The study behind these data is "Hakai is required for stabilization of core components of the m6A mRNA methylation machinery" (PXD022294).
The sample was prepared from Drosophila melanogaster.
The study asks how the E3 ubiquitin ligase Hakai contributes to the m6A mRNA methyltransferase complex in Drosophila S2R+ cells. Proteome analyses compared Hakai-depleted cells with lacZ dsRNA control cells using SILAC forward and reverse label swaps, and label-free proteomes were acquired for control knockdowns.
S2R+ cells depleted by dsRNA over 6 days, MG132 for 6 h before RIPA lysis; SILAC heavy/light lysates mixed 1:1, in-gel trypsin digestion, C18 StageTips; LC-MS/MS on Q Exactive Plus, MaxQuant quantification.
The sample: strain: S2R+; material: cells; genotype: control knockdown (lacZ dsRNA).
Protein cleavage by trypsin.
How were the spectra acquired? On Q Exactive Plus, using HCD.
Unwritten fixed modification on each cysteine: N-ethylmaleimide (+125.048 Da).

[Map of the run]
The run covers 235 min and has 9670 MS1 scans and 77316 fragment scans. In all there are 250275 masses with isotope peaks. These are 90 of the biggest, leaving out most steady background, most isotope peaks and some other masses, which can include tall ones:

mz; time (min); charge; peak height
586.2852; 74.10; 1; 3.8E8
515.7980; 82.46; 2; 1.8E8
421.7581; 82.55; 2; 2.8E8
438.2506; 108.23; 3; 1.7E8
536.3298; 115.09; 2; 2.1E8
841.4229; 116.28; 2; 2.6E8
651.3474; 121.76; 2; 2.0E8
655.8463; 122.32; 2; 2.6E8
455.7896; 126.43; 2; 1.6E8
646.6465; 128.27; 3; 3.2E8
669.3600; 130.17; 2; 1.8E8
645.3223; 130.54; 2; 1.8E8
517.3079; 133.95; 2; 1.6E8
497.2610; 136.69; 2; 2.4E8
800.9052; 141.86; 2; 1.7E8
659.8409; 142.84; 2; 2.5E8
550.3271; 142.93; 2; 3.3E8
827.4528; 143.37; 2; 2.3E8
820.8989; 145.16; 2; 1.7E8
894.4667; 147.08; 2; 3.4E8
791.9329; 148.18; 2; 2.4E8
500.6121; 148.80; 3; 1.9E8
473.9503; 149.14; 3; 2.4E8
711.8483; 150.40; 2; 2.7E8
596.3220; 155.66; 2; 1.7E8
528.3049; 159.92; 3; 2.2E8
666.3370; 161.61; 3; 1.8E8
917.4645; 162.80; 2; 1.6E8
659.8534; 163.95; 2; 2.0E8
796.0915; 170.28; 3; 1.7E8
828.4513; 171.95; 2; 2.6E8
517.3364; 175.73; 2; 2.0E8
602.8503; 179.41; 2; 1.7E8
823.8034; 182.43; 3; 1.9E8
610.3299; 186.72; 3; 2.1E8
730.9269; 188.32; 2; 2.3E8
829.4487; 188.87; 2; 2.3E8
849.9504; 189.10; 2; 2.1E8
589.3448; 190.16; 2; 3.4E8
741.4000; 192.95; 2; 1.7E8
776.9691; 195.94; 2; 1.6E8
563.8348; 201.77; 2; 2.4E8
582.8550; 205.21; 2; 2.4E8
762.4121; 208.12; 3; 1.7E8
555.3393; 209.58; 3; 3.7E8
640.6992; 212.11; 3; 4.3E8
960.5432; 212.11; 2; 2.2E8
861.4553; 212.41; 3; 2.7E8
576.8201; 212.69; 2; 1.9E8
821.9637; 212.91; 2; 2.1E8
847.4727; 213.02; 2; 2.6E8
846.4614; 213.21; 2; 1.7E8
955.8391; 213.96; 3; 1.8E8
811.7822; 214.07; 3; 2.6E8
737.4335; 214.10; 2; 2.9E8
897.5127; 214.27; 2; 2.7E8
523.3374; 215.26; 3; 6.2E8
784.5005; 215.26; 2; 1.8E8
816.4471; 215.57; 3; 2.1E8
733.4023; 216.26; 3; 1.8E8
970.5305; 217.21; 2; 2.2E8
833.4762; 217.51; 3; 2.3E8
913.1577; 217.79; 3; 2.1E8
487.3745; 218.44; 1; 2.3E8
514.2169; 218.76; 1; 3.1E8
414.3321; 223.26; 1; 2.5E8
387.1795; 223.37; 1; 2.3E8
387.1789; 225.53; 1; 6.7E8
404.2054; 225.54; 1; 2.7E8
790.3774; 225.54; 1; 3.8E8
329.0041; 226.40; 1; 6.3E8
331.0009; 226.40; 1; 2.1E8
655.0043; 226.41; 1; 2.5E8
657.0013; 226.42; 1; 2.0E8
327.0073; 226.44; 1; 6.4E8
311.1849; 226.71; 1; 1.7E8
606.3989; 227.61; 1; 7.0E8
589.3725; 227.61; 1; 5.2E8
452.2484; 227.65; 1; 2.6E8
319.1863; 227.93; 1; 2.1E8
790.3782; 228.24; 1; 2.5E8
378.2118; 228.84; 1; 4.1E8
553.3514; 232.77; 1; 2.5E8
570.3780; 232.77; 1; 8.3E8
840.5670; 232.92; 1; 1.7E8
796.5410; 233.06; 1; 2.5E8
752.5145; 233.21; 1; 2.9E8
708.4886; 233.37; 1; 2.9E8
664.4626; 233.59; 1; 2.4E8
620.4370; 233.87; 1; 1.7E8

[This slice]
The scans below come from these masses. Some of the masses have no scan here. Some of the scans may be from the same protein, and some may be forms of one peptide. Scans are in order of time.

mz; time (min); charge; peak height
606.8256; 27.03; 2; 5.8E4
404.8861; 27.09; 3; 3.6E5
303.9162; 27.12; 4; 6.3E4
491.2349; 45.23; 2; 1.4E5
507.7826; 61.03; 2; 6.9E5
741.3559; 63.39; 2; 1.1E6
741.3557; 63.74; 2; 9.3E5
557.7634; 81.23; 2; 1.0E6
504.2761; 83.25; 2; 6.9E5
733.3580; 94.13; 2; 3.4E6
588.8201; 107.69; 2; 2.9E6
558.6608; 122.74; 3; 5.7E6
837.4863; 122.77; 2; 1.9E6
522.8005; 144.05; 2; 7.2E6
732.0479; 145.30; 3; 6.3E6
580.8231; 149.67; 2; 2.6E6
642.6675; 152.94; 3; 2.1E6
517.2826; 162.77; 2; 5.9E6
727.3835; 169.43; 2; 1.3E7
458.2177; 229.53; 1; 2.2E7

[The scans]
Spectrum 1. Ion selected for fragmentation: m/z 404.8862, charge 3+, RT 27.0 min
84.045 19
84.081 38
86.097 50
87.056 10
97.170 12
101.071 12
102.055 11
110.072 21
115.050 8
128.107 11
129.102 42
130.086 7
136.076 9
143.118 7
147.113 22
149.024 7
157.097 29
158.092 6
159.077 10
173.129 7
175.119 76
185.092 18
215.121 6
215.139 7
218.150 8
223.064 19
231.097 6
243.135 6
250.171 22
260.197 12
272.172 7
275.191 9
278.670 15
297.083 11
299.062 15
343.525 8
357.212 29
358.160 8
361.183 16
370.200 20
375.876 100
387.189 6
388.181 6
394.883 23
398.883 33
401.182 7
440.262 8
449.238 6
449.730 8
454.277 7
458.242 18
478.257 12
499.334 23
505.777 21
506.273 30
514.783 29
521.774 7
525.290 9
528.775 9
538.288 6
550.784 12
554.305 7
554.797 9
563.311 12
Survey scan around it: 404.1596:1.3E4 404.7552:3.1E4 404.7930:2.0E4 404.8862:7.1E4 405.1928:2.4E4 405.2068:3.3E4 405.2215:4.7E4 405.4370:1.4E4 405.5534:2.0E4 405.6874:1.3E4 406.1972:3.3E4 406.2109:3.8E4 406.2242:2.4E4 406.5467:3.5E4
Peak labels:
y1 +R 175.119
y2 +P 272.172
y5++ +RER 357.212
y7++ +SD 458.242
y8++ +L 514.783
y8+++ 343.525
y9++ +P 563.311
y9+++ 375.876
b2 +SP 185.092
y1-NH3 158.092
y7-H2O++ 449.238
y7-NH3++ 449.730
y8-H2O++ 505.777
y8-NH3++ 506.273
y9-H2O++ 554.305
y9-NH3++ 554.797
a2 157.097
precursor-H2O+++ 398.883
imm. E-H2O 84.045
imm. L/I 86.097
imm. E 102.055
Candidates, best first: {"SPLSDRERPR": "99%"}
Source protein: Integrator complex assembly factor Brat1 (Brat1, Q9VDE8)

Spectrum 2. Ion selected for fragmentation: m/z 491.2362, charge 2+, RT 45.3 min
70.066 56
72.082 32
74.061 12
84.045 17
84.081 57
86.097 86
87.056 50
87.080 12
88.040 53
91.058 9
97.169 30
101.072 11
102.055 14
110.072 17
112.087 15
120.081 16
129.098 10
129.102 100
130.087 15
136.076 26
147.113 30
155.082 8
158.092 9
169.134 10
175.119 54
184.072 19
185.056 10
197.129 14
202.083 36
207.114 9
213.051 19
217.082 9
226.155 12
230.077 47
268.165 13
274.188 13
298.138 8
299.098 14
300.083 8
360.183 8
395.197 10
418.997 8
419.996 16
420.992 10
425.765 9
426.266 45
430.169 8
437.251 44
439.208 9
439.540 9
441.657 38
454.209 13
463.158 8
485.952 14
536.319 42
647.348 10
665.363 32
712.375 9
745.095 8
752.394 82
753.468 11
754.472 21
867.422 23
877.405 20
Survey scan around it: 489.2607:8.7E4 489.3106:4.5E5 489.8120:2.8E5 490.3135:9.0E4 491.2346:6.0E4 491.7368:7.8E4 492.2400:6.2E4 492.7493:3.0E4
Peak labels:
y1 +R 175.119
y2 +V 274.188
y3 +Y 437.251
y4 +V 536.319
y5 +E 665.363
y6 +S 752.394
y7 +D 867.422
b2 +ND 230.077
y1-NH3 158.092
y5-H2O 647.348
b2-NH3 213.051
b3-H2O 299.098
b3-NH3 300.083
a1 87.056
a2 202.083
imm. V 72.082
imm. E-H2O 84.045
imm. D 88.040
imm. E 102.055
imm. R-NH3 112.087
imm. Y 136.076
Candidates, best first: {"NDSEVYVR": "99%"}
Source protein: Integrator complex assembly factor Brat1 (Brat1, Q9VDE8)

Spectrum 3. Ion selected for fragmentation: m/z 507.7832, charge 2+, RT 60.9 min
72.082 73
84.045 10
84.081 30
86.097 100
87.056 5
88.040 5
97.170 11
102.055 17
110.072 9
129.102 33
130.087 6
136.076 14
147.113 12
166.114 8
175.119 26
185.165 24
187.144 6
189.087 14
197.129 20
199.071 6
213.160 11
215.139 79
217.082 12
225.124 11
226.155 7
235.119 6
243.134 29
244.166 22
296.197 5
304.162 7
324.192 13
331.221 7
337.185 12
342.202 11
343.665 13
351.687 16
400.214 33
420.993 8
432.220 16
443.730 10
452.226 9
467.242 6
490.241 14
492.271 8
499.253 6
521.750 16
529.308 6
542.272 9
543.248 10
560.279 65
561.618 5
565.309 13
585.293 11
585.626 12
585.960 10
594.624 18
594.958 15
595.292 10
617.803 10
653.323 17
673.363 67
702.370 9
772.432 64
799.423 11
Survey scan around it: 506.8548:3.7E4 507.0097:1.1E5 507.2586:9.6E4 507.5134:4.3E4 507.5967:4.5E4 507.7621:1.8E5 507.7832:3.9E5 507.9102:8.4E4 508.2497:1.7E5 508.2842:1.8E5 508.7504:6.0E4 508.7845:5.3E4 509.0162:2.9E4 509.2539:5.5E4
Peak labels:
y1 +R 175.119
y2 +E 304.162
y3 +Q 432.220
y4 +Q 560.279
y5 +I 673.363
y5++ 337.185
y6 +V 772.432
b2 +EI 243.134
b3 +V 342.202
y4-H2O 542.272
y4-NH3 543.248
b2-H2O 225.124
b3-H2O 324.192
a1 102.055
a2 215.139
internal-IV-CO 185.165
internal-IV 213.160
internal-IQQE 499.253
imm. V 72.082
imm. E-H2O 84.045
imm. L/I 86.097
Candidates, best first: {"EIVIQQER": "99%"}
Source protein: Integrator complex assembly factor Brat1 (Brat1, Q9VDE8)

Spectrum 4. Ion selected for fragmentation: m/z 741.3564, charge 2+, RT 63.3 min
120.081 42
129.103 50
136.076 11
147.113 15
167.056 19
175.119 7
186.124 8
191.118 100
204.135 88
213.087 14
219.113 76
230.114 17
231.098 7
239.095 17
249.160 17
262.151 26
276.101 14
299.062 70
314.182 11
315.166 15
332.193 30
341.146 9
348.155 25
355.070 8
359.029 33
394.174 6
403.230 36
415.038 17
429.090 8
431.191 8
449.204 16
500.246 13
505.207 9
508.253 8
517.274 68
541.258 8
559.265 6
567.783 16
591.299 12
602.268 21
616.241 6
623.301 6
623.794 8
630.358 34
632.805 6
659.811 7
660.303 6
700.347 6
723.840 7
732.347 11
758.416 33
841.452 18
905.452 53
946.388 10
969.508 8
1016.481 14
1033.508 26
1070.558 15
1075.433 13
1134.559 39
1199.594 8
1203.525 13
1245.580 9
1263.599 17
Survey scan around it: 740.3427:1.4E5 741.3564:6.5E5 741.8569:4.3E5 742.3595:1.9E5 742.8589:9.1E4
Peak labels:
y1 +K 147.113
y2 +G 204.135
y3 +Q 332.193
y4 +A 403.230
y5 +N 517.274
y6 +I 630.358
y7 +Q 758.416
y8 +M[+15.9949] 905.452
y9 +Q 1033.508
y10 +T 1134.559
y10++ 567.783
y11 +E 1263.599
b2 +AF 219.113
b3 +E 348.155
b4 +T 449.204
y1-H2O 129.103
y2-H2O 186.124
y3-H2O 314.182
y3-NH3 315.166
y5-NH3 500.246
y8-CH4SO 841.452
y9-CH4SO 969.508
y9-NH3 1016.481
y10-CH4SO 1070.558
y10-NH3++ 559.265
y11-H2O 1245.580
y11-H2O++ 623.301
y11-NH3++ 623.794
b4-H2O 431.191
b6-CH4SO 660.303
a2 191.118
precursor-H2O++ 732.347
internal-ET-H2O 213.087
internal-TQ 230.114
internal-ET 231.098
internal-QM[+15.9949] 276.101
internal-TQM[+15.9949]Q 505.207
imm. F 120.081
Candidates, best first: {"AFETQM[+15.9949]QINAQGK": "99%"}
Source protein: Integrator complex assembly factor Brat1 (Brat1, Q9VDE8)

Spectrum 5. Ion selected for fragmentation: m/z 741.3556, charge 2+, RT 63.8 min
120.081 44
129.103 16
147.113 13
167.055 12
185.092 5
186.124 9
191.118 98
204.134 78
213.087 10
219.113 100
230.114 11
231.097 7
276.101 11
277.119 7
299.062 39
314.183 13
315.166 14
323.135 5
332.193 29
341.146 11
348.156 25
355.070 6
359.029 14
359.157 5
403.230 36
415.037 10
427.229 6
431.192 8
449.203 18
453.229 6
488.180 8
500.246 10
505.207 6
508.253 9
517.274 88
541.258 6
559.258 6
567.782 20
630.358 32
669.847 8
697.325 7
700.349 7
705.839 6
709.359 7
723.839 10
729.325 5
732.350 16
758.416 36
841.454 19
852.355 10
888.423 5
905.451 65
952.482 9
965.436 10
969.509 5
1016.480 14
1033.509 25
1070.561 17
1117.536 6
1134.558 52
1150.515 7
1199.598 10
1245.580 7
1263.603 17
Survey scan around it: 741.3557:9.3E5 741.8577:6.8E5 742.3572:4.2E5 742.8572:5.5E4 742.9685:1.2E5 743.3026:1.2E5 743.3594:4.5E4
The same precursor as scan 4 and at about the same time. Recurring here: that scan's y5, y6, y7, y8, y9, y10, y10++ and y11.
Peak labels:
y1 +K 147.113
y2 +G 204.134
y3 +Q 332.193
y4 +A 403.230
y5 +N 517.274
y6 +I 630.358
y7 +Q 758.416
y8 +M[+15.9949] 905.451
y8++ 453.229
y9 +Q 1033.509
y10 +T 1134.558
y10++ 567.782
y11 +E 1263.603
y12++ +F 705.839
b2 +AF 219.113
b3 +E 348.156
b4 +T 449.203
b7 +QM[+15.9949]Q 852.355
b8 +I 965.436
b10 +NA 1150.515
y1-H2O 129.103
y2-H2O 186.124
y3-H2O 314.183
y3-NH3 315.166
y5-NH3 500.246
y8-CH4SO 841.454
y8-NH3 888.423
y9-CH4SO 969.509
y9-NH3 1016.480
y10-CH4SO 1070.561
y10-NH3 1117.536
y11-CH4SO 1199.598
y11-H2O 1245.580
y12-NH3++ 697.325
b4-H2O 431.192
a2 191.118
precursor-CH4SO++ 709.359
precursor-H2O++ 732.350
internal-ET-H2O 213.087
internal-TQ 230.114
internal-ET 231.097
internal-QM[+15.9949] 276.101
internal-FE 277.119
internal-ETQ-H2O 341.146
internal-ETQ 359.157
internal-QINA 427.229
internal-TQM[+15.9949]Q 505.207
imm. F 120.081
Candidates, best first: {"AFETQM[+15.9949]QINAQGK": "99%"}
Source protein: Integrator complex assembly factor Brat1 (Brat1, Q9VDE8)

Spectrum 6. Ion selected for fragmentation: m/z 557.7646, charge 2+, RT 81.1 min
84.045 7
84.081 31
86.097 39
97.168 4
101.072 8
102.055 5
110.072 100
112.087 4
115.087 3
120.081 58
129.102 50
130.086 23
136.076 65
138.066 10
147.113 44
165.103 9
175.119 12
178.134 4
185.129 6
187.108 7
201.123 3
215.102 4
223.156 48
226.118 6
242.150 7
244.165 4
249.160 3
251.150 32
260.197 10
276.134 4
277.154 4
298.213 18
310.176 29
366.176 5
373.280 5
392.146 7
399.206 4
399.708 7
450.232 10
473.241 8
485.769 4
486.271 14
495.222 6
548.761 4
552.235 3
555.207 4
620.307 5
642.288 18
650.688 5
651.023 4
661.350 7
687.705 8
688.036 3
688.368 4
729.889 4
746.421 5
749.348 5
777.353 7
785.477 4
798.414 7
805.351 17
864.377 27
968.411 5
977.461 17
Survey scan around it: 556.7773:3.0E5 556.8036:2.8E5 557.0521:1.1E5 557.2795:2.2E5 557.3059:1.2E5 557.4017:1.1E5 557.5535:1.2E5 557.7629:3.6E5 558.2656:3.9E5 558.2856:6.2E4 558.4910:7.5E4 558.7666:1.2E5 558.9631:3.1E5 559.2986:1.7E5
Peak labels:
y1 +K 147.113
y2 +Y 310.176
y3 +Y 473.241
y4 +F 620.307
y5 +E 749.348
y6 +D 864.377
y7 +I 977.461
b2 +HI 251.150
b3 +D 366.176
b4 +E 495.222
b5 +F 642.288
b6 +Y 805.351
b7 +Y 968.411
y1-H2O 129.102
y1-NH3 130.086
a2 223.156
a6 777.353
precursor-H2O++ 548.761
internal-DEF 392.146
internal-DEFY 555.207
imm. E-H2O 84.045
imm. K-NH3 84.081
imm. L/I 86.097
imm. E 102.055
imm. H 110.072
imm. F 120.081
imm. Y 136.076
Candidates, best first: {"HIDEFYYK": "99%"}
Source protein: Integrator complex assembly factor Brat1 (Brat1, Q9VDE8)

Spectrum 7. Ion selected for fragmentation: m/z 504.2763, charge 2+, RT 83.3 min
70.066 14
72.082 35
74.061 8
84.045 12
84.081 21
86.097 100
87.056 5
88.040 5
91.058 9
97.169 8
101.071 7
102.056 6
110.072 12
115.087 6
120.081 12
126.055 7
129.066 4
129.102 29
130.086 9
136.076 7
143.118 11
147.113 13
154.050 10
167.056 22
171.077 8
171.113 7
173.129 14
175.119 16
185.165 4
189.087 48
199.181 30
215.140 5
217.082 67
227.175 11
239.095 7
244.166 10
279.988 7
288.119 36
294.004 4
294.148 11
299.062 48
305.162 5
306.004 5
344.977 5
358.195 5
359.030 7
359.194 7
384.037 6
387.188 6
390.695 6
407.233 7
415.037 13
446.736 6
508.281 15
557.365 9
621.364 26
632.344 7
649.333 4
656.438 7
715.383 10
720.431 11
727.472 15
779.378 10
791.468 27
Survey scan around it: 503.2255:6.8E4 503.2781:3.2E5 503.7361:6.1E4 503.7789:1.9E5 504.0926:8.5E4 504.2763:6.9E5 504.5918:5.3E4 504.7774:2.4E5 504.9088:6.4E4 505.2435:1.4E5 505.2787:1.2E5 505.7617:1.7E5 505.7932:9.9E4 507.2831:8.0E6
Peak labels:
y1 +K 147.113
y2 +M[+15.9949] 294.148
y3 +L 407.233
y4 +T 508.281
y5 +I 621.364
y6 +V 720.431
y7 +A 791.468
b2 +SE 217.082
b3 +A 288.119
b4 +V 387.188
y1-H2O 129.102
y1-NH3 130.086
y5-CH4SO 557.365
y6-CH4SO 656.438
y7-CH4SO 727.472
a2 189.087
a4 359.194
internal-AV-CO 143.118
internal-AV 171.113
internal-IT 215.140
imm. V 72.082
imm. T 74.061
imm. E-H2O 84.045
imm. K-NH3 84.081
imm. L/I 86.097
imm. E 102.056
Candidates, best first: {"SEAVITLM[+15.9949]K": "99%"}
Source protein: Integrator complex assembly factor Brat1 (Brat1, Q9VDE8)

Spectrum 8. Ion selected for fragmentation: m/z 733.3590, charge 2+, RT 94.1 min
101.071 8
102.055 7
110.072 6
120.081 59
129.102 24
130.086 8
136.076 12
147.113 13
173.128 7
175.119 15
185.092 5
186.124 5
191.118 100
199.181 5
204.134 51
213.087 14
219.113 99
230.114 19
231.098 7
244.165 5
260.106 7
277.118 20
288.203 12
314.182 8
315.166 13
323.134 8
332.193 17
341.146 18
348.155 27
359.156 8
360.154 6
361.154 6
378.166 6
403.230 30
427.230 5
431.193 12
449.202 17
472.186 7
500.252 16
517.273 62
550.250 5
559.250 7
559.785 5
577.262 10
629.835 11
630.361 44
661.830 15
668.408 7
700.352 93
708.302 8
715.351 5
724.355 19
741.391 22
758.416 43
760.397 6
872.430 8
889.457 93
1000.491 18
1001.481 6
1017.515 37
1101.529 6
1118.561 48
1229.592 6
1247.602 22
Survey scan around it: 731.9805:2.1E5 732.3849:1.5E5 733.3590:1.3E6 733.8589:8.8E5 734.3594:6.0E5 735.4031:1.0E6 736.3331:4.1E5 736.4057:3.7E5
Relative to scan 5, this peptide measures about 15.99 Da lighter. Recurring here: scan 5's b4, y1, y2, y3, y4, y5, y6 and y7. Moved by the same mass, divided by the ion's charge: that scan's y8 to 889.457, y9 to 1017.515, y10 to 1118.561, y10++ to 559.785, y11 to 1247.602.
Peak labels:
y1 +K 147.113
y2 +G 204.134
y3 +Q 332.193
y4 +A 403.230
y5 +N 517.273
y6 +I 630.361
y7 +Q 758.416
y8 +M 889.457
y9 +Q 1017.515
y10 +T 1118.561
y10++ 559.785
y11 +E 1247.602
b2 +AF 219.113
b3 +E 348.155
b4 +T 449.202
b5 +Q 577.262
b6 +M 708.302
y1-H2O 129.102
y1-NH3 130.086
y2-H2O 186.124
y3-H2O 314.182
y3-NH3 315.166
y7-NH3 741.391
y8-NH3 872.430
y9-NH3 1000.491
y10-NH3 1101.529
y11-H2O 1229.592
b4-H2O 431.193
b5-H2O 559.250
a2 191.118
precursor-H2O++ 724.355
internal-ET-H2O 213.087
internal-TQ 230.114
internal-ET 231.098
internal-QM 260.106
internal-FE 277.118
internal-ETQ-H2O 341.146
internal-ETQ 359.156
internal-FET-H2O 360.154
internal-TQM 361.154
internal-FET 378.166
internal-QINA 427.230
imm. Q 101.071
imm. E 102.055
imm. F 120.081
Candidates, best first: {"AFETQMQINAQGK": "99%"}
Source protein: Integrator complex assembly factor Brat1 (Brat1, Q9VDE8)

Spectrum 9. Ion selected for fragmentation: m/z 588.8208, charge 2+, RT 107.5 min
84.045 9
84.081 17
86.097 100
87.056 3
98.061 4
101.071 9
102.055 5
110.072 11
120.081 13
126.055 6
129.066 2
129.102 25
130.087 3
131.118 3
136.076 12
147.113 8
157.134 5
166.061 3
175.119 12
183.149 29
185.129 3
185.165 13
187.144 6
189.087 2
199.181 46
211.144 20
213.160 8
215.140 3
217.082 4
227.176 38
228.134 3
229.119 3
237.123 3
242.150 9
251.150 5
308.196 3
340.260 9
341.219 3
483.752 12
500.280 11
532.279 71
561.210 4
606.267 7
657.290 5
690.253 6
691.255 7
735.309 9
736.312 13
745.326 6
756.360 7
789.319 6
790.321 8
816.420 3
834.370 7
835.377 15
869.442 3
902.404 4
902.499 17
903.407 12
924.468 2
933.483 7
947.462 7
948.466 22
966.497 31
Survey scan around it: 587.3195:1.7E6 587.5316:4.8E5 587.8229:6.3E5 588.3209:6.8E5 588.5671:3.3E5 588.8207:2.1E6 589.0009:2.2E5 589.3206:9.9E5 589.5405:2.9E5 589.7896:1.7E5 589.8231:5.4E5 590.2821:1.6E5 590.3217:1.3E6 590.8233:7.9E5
Peak labels:
y1 +K 147.113
y5 657.290
y6 +V 756.360
y7 +I 869.442
y8 +P 966.497
y8++ 483.752
y9++ +P 532.279
b2 +IP 211.144
b3 +P 308.196
y1-H2O 129.102
y1-NH3 130.087
y8-CH4SO 902.499
y9-CH4SO++ 500.280
a2 183.149
imm. E-H2O 84.045
imm. K-NH3 84.081
imm. L/I 86.097
imm. E 102.055
imm. Y 136.076
Candidates, best first: {"IPPIVYEM[+15.9949]AK": "99%"}
Source protein: Integrator complex assembly factor Brat1 (Brat1, Q9VDE8)

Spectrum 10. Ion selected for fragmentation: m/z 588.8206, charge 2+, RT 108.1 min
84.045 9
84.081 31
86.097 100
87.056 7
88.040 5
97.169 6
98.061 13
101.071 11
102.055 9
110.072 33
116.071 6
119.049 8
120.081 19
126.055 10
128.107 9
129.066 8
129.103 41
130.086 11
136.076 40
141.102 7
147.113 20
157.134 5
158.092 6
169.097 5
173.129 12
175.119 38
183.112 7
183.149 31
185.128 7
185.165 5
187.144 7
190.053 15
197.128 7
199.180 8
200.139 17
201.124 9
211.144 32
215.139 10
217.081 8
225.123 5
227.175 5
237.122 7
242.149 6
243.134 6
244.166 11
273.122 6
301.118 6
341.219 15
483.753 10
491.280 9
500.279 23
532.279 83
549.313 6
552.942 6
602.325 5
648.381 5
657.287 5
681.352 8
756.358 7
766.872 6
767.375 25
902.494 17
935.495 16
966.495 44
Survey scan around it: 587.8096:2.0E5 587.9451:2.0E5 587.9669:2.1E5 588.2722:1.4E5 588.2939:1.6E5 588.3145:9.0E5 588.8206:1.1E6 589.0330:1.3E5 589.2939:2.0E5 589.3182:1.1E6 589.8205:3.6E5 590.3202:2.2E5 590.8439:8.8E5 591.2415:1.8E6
The same precursor as scan 9. Recurring here: that scan's b2, y1, y5, y6, y8, y8++ and y9++.
Peak labels:
y1 +K 147.113
y5 657.287
y6 +V 756.358
y8 +PI 966.495
y8++ 483.753
y9++ +P 532.279
b2 +IP 211.144
y1-H2O 129.103
y1-NH3 130.086
y2-H2O 200.139
y2-NH3 201.124
y8-CH4SO 902.494
y9-CH4SO++ 500.279
a2 183.149
imm. E-H2O 84.045
imm. K-NH3 84.081
imm. L/I 86.097
imm. E 102.055
imm. Y 136.076
Candidates, best first: {"IPPIVYEM[+15.9949]AK": "99%"}
Source protein: Integrator complex assembly factor Brat1 (Brat1, Q9VDE8)

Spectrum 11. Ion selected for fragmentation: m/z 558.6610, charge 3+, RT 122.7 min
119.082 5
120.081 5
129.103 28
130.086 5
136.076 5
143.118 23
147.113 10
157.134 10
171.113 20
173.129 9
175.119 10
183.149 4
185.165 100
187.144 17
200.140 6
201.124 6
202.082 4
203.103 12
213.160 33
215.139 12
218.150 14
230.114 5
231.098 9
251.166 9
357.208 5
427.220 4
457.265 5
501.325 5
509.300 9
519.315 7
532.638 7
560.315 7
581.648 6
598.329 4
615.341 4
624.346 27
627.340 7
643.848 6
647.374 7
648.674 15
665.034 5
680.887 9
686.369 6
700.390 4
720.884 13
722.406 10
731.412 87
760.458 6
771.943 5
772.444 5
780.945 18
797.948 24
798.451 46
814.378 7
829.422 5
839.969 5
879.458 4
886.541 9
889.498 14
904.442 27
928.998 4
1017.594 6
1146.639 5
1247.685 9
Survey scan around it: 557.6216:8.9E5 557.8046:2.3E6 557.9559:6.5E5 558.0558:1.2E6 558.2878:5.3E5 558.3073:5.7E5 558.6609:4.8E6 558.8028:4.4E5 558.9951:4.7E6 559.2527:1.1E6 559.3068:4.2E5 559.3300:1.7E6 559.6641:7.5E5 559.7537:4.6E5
Peak labels:
y1 +K 147.113
y2 +A 218.150
y5 +TSI 519.315
y6 +Q 647.374
y7 +I 760.458
y8 +E 889.498
y9 +K 1017.594
y9++ 509.300
y10 +E 1146.639
y11 +T 1247.685
y11++ 624.346
y12++ +L 680.887
y13++ +T 731.412
y14++ +V 780.945
b2 +IV 213.160
y1-H2O 129.103
y1-NH3 130.086
y2-H2O 200.140
y2-NH3 201.124
y11-H2O++ 615.341
y13-H2O++ 722.406
y14-H2O++ 771.943
a2 185.165
internal-TL-CO 187.144
internal-TE-CO 203.103
internal-TL 215.139
internal-QT 230.114
internal-TE 231.098
y14-H2O++ iso1 772.444
Candidates, best first: {"IVTLTEKEIQTSIAK": "99%"}
Source protein: Integrator complex assembly factor Brat1 (Brat1, Q9VDE8)

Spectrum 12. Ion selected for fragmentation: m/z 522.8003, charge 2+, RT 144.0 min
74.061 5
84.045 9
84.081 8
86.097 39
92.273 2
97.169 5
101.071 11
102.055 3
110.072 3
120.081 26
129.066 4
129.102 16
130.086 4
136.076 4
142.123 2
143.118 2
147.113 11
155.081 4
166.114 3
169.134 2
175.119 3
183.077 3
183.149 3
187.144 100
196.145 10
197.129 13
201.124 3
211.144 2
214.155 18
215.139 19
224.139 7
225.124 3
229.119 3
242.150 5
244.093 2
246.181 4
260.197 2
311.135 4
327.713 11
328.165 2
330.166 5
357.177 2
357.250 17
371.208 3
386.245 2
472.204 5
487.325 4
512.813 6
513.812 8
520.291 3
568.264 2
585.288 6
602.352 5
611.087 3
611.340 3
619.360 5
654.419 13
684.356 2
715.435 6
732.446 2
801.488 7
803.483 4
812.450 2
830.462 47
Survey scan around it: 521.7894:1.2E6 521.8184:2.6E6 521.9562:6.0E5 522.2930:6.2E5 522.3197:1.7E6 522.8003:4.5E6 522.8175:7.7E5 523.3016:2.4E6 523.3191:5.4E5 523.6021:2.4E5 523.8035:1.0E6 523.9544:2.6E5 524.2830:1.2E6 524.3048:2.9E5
Peak labels:
y1 +K 147.113
y2 +V 246.181
y4 +QL 487.325
y5 +D 602.352
y6 +L 715.435
y7 +D 830.462
b2 +TI 215.139
b3 +D 330.166
y1-H2O 129.102
y1-NH3 130.086
y7-H2O 812.450
b2-H2O 197.129
a1 74.061
a2 187.144
internal-ID-CO 201.124
internal-ID 229.119
internal-DQ 244.093
internal-LDQ 357.177
internal-DLDQ 472.204
imm. Q-NH3 84.045
imm. K-NH3 84.081
imm. L/I 86.097
imm. Q 101.071
Candidates, best first: {"TIDLDQLVK": "99%"}
Source protein: Integrator complex assembly factor Brat1 (Brat1, Q9VDE8)
Further peaks fit a co-eluting peptide: QIAIVMLTR/2 at m/z 522.82, with y1 175.119, b2 242.150, y4 520.291, y5 619.360, y6 732.446, y7 803.483

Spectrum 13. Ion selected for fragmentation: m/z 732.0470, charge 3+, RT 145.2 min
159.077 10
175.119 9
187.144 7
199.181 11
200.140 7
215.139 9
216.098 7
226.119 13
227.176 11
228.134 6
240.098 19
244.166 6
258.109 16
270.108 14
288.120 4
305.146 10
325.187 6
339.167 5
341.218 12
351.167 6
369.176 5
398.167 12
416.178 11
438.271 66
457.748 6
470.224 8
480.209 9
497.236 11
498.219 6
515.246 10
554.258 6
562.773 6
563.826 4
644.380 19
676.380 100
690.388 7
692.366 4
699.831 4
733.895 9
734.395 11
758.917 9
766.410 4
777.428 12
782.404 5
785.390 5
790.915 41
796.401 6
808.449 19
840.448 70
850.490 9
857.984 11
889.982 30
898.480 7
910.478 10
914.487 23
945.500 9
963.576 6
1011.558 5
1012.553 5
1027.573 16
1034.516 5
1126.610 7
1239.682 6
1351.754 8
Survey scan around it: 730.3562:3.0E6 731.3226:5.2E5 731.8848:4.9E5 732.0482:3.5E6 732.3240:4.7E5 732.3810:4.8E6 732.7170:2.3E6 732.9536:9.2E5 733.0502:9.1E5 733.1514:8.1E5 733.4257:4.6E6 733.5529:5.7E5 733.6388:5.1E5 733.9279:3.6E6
Peak labels:
y1 +R 175.119
y7 777.428
y8 +H 914.487
y8++ 457.748
y9 +L 1027.573
y10++ +V 563.826
y12 +PQ 1351.754
y12++ 676.380
y13++ +D 733.895
y14++ +N 790.915
y15++ +V 840.448
y16++ +V 889.982
b2 +GT 159.077
b3 +E 288.120
b4 +Q 416.178
b5 +V 515.246
y8-CH4SO 850.490
y9-CH4SO 963.576
y12-CH4SO++ 644.380
y14-CH4SO++ 758.917
y14-NH3++ 782.404
y15-CH4SO++ 808.449
y16-CH4SO++ 857.984
y17-NH3++ 945.500
b3-H2O 270.108
b4-H2O 398.167
b5-H2O 497.236
b5-NH3 498.219
internal-QV-CO 200.140
internal-PQ 226.119
internal-QV 228.134
internal-EQ-H2O 240.098
internal-EQ 258.109
internal-PQV 325.187
internal-QVL 341.218
internal-PQVL 438.271
y13++ iso1 734.395
Candidates, best first: {"GTEQVVNDPQVLHSVM[+15.9949]VGLR": "99%"}
Source protein: Integrator complex assembly factor Brat1 (Brat1, Q9VDE8)

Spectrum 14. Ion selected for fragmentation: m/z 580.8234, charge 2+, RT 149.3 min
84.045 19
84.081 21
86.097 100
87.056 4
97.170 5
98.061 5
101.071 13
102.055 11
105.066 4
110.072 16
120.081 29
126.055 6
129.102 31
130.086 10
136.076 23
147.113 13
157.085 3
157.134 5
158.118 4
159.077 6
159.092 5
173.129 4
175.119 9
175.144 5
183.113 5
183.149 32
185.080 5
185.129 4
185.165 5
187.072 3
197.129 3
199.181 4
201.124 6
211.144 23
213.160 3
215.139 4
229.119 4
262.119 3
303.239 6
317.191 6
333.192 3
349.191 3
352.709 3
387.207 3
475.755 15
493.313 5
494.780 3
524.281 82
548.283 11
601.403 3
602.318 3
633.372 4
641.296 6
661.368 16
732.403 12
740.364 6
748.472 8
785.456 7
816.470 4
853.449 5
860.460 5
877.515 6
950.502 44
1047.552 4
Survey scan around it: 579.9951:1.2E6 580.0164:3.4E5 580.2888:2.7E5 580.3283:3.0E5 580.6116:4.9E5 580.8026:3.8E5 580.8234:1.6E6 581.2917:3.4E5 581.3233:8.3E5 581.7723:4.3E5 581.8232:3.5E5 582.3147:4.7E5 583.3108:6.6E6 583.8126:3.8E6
Against scan 10, this peptide measures about 15.99 Da lighter. Recurring here: scan 10's b2 and y1. Moved by the same mass, divided by the ion's charge: scan 10's y5 to 641.296, y6 to 740.364, y8 to 950.502, y8++ to 475.755, y9++ to 524.281.
Peak labels:
y1 +K 147.113
y3 +MA 349.191
y5 +YE 641.296
y6 +V 740.364
y7 +I 853.449
y8 +P 950.502
y8++ 475.755
y9 +P 1047.552
y9++ 524.281
b2 +IP 211.144
y1-H2O 129.102
y1-NH3 130.086
y2-NH3 201.124
a2 183.149
internal-IV-CO 185.165
internal-IV 213.160
internal-PIVYE 602.318
imm. E-H2O 84.045
imm. K-NH3 84.081
imm. L/I 86.097
imm. E 102.055
imm. Y 136.076
Candidates, best first: {"IPPIVYEMAK": "99%"}
Source protein: Integrator complex assembly factor Brat1 (Brat1, Q9VDE8)

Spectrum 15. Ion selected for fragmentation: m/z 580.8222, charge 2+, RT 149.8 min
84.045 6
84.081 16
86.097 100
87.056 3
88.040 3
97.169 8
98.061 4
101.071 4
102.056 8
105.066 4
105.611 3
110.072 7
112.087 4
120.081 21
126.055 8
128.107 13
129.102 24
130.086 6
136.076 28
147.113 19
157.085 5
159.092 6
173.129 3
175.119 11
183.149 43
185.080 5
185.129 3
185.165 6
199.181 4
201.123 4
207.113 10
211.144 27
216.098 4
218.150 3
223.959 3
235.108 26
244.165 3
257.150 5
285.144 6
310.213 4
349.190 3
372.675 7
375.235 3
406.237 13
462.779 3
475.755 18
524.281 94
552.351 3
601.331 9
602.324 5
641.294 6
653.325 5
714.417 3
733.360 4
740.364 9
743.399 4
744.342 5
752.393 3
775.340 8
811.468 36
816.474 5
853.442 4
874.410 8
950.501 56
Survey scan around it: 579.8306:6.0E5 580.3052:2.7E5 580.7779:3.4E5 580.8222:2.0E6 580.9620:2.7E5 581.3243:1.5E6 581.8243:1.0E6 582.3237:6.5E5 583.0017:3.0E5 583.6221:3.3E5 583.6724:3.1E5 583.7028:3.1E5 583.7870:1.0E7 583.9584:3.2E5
The same precursor as scan 14 and at about the same time. Recurring here: that scan's y1, y3, y5, y6, y7, y8, y8++ and y9++.
Peak labels:
y1 +K 147.113
y2 +A 218.150
y3 +M 349.190
y5 +YE 641.294
y6 +V 740.364
y7 +I 853.442
y8 +P 950.501
y8++ 475.755
y9++ +P 524.281
b2 +IP 211.144
y1-H2O 129.102
y1-NH3 130.086
y2-NH3 201.123
a2 183.149
internal-PIV 310.213
internal-PIVYEM 733.360
imm. E-H2O 84.045
imm. K-NH3 84.081
imm. L/I 86.097
imm. E 102.056
imm. Y 136.076
Candidates, best first: {"IPPIVYEMAK": "99%"}
Source protein: Integrator complex assembly factor Brat1 (Brat1, Q9VDE8)

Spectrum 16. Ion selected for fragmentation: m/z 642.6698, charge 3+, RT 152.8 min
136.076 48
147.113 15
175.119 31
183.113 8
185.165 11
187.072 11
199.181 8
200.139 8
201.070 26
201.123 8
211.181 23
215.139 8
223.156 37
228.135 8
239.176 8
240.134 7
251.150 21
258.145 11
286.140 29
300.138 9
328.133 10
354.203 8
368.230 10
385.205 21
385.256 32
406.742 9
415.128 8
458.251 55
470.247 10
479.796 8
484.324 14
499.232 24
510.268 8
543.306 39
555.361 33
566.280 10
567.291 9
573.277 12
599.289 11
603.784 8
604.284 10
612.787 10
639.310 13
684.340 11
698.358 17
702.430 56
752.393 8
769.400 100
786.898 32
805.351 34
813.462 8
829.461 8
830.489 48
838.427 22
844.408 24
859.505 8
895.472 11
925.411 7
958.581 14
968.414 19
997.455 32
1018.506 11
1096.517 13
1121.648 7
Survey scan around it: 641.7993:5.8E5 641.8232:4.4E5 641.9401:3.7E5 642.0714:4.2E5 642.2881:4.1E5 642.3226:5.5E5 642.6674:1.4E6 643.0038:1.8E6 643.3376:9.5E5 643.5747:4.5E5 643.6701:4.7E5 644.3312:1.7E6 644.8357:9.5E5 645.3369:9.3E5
Relative to scan 6, this peptide measures about 811.47 Da heavier. Shared peaks include that scan's b2, b6 and b7. Moved by the same mass: scan 6's y1 to 958.581 (y8 here), y2 to 1121.648 (y9 here).
Peak labels:
y1 +R 175.119
y3 +PL 385.256
y4 +V 484.324
y5 +A 555.361
y6 +F 702.430
y7 +Q 830.489
y8 +K 958.581
y8++ 479.796
y9 +Y 1121.648
y13++ 838.427
b2 +HI 251.150
b6 805.351
b7 +Y 968.414
b8 +K 1096.517
b9++ +Q 612.787
y3-NH3 368.230
y7-NH3 813.462
b9-H2O++ 603.784
a2 223.156
internal-YKQF 567.291
imm. Y 136.076
b9-H2O++ iso1 604.284
Candidates, best first: {"HIDEFYYKQFAVPLR": "99%"}
Source protein: Integrator complex assembly factor Brat1 (Brat1, Q9VDE8)

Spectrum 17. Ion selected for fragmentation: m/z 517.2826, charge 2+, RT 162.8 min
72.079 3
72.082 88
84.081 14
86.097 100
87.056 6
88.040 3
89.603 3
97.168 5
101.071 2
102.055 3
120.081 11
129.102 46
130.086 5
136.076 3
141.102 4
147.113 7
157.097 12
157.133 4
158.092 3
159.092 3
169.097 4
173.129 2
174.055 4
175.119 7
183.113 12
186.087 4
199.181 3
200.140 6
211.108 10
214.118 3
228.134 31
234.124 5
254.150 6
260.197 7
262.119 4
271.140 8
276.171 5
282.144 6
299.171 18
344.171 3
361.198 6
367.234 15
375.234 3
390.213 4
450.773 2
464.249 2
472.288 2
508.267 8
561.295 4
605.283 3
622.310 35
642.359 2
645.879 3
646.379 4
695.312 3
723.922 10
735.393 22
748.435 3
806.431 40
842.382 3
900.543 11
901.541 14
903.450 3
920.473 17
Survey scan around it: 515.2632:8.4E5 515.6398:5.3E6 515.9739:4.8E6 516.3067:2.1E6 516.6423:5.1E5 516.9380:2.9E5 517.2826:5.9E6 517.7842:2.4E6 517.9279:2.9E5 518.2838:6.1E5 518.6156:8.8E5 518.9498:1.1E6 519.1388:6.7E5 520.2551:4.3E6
Peak labels:
y1 +R 175.119
y2 +W 361.198
y3 +F 508.267
y4 +N 622.310
y5 +L 735.393
y6 +A 806.431
y7 +N 920.473
b2 +LN 228.134
b3 +A 299.171
y1-NH3 158.092
y2-NH3 344.171
y4-NH3 605.283
y7-NH3 903.450
b2-NH3 211.108
b3-NH3 282.144
a2 200.140
internal-NA 186.087
internal-NF-CO 234.124
internal-NF 262.119
imm. L/I 86.097
imm. N 87.056
imm. F 120.081
imm. W 159.092
Candidates, best first: {"LNALNFWR": "99%"}
Source protein: Integrator complex assembly factor Brat1 (Brat1, Q9VDE8)

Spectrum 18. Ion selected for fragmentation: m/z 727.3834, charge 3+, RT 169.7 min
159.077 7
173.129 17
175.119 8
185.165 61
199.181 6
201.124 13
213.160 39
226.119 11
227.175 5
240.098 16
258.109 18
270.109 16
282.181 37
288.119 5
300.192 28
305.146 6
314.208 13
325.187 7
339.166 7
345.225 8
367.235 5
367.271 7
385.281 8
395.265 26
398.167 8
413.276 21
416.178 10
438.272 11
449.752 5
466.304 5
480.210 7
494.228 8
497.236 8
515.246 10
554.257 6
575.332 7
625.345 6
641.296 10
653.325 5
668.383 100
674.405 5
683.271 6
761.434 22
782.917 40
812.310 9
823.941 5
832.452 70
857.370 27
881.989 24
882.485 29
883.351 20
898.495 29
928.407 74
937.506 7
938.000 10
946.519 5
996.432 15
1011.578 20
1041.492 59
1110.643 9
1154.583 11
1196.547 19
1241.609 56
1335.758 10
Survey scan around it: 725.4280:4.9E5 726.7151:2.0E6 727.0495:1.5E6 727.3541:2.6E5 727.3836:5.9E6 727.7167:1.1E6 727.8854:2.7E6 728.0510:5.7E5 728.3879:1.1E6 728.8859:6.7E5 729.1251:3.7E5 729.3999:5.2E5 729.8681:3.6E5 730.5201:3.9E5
Peak labels:
y1 +R 175.119
y3 +GL 345.225
y5 +MV 575.332
y6 +V 674.405
y7 +S 761.434
y8 +H 898.495
y8++ 449.752
y9 +L 1011.578
y10 +V 1110.643
y12 +PQ 1335.758
y12++ 668.383
y14++ +ND 782.917
y15++ +V 832.452
y16++ +V 881.989
b2 +GT 159.077
b3 +E 288.119
b4 +Q 416.178
b5 +V 515.246
y15-NH3++ 823.941
y17-NH3++ 937.506
b3-H2O 270.109
b4-H2O 398.167
b5-H2O 497.236
internal-PQV 325.187
internal-PQVL 438.272
y16++ iso1 882.485
y17-NH3++ iso1 938.000
Candidates, best first: {"GTEQVVNDPQVLHSVMVGLR with an M+2 precursor": "99%"}
Source protein: Integrator complex assembly factor Brat1 (Brat1, Q9VDE8)

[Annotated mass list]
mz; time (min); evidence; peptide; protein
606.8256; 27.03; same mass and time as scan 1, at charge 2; SPLSDRERPR; Brat1
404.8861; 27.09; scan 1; SPLSDRERPR; Brat1
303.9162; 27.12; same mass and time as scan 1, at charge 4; SPLSDRERPR; Brat1
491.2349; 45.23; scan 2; NDSEVYVR; Brat1
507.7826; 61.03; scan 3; EIVIQQER; Brat1
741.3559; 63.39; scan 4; AFETQM[+15.9949]QINAQGK; Brat1
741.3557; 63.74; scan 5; AFETQM[+15.9949]QINAQGK; Brat1
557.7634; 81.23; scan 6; HIDEFYYK; Brat1
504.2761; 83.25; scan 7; SEAVITLM[+15.9949]K; Brat1
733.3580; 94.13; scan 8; AFETQMQINAQGK; Brat1
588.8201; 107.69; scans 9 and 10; IPPIVYEM[+15.9949]AK; Brat1
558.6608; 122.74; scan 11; IVTLTEKEIQTSIAK; Brat1
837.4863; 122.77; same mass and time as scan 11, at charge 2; IVTLTEKEIQTSIAK; Brat1
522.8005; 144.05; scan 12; TIDLDQLVK; Brat1
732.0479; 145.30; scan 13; GTEQVVNDPQVLHSVM[+15.9949]VGLR; Brat1
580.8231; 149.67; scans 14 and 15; IPPIVYEMAK; Brat1
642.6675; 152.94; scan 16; HIDEFYYKQFAVPLR; Brat1
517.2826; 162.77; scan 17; LNALNFWR; Brat1
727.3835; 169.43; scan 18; GTEQVVNDPQVLHSVMVGLR with an M+2 precursor; Brat1
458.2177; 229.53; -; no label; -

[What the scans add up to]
- Scans 1, 2, 3, 4, 5, 6, 7, 8, 9, 10, 11, 12, 13, 14, 15, 16, 17 and 18: 12 peptides of Integrator complex assembly factor Brat1 (Brat1, Q9VDE8). These scans cover residues 349-356, 497-516, 633-650, 694-702, 735-742, 771-785, 840-849, 891-903, 909-923 and 931-939 of its 974 residues.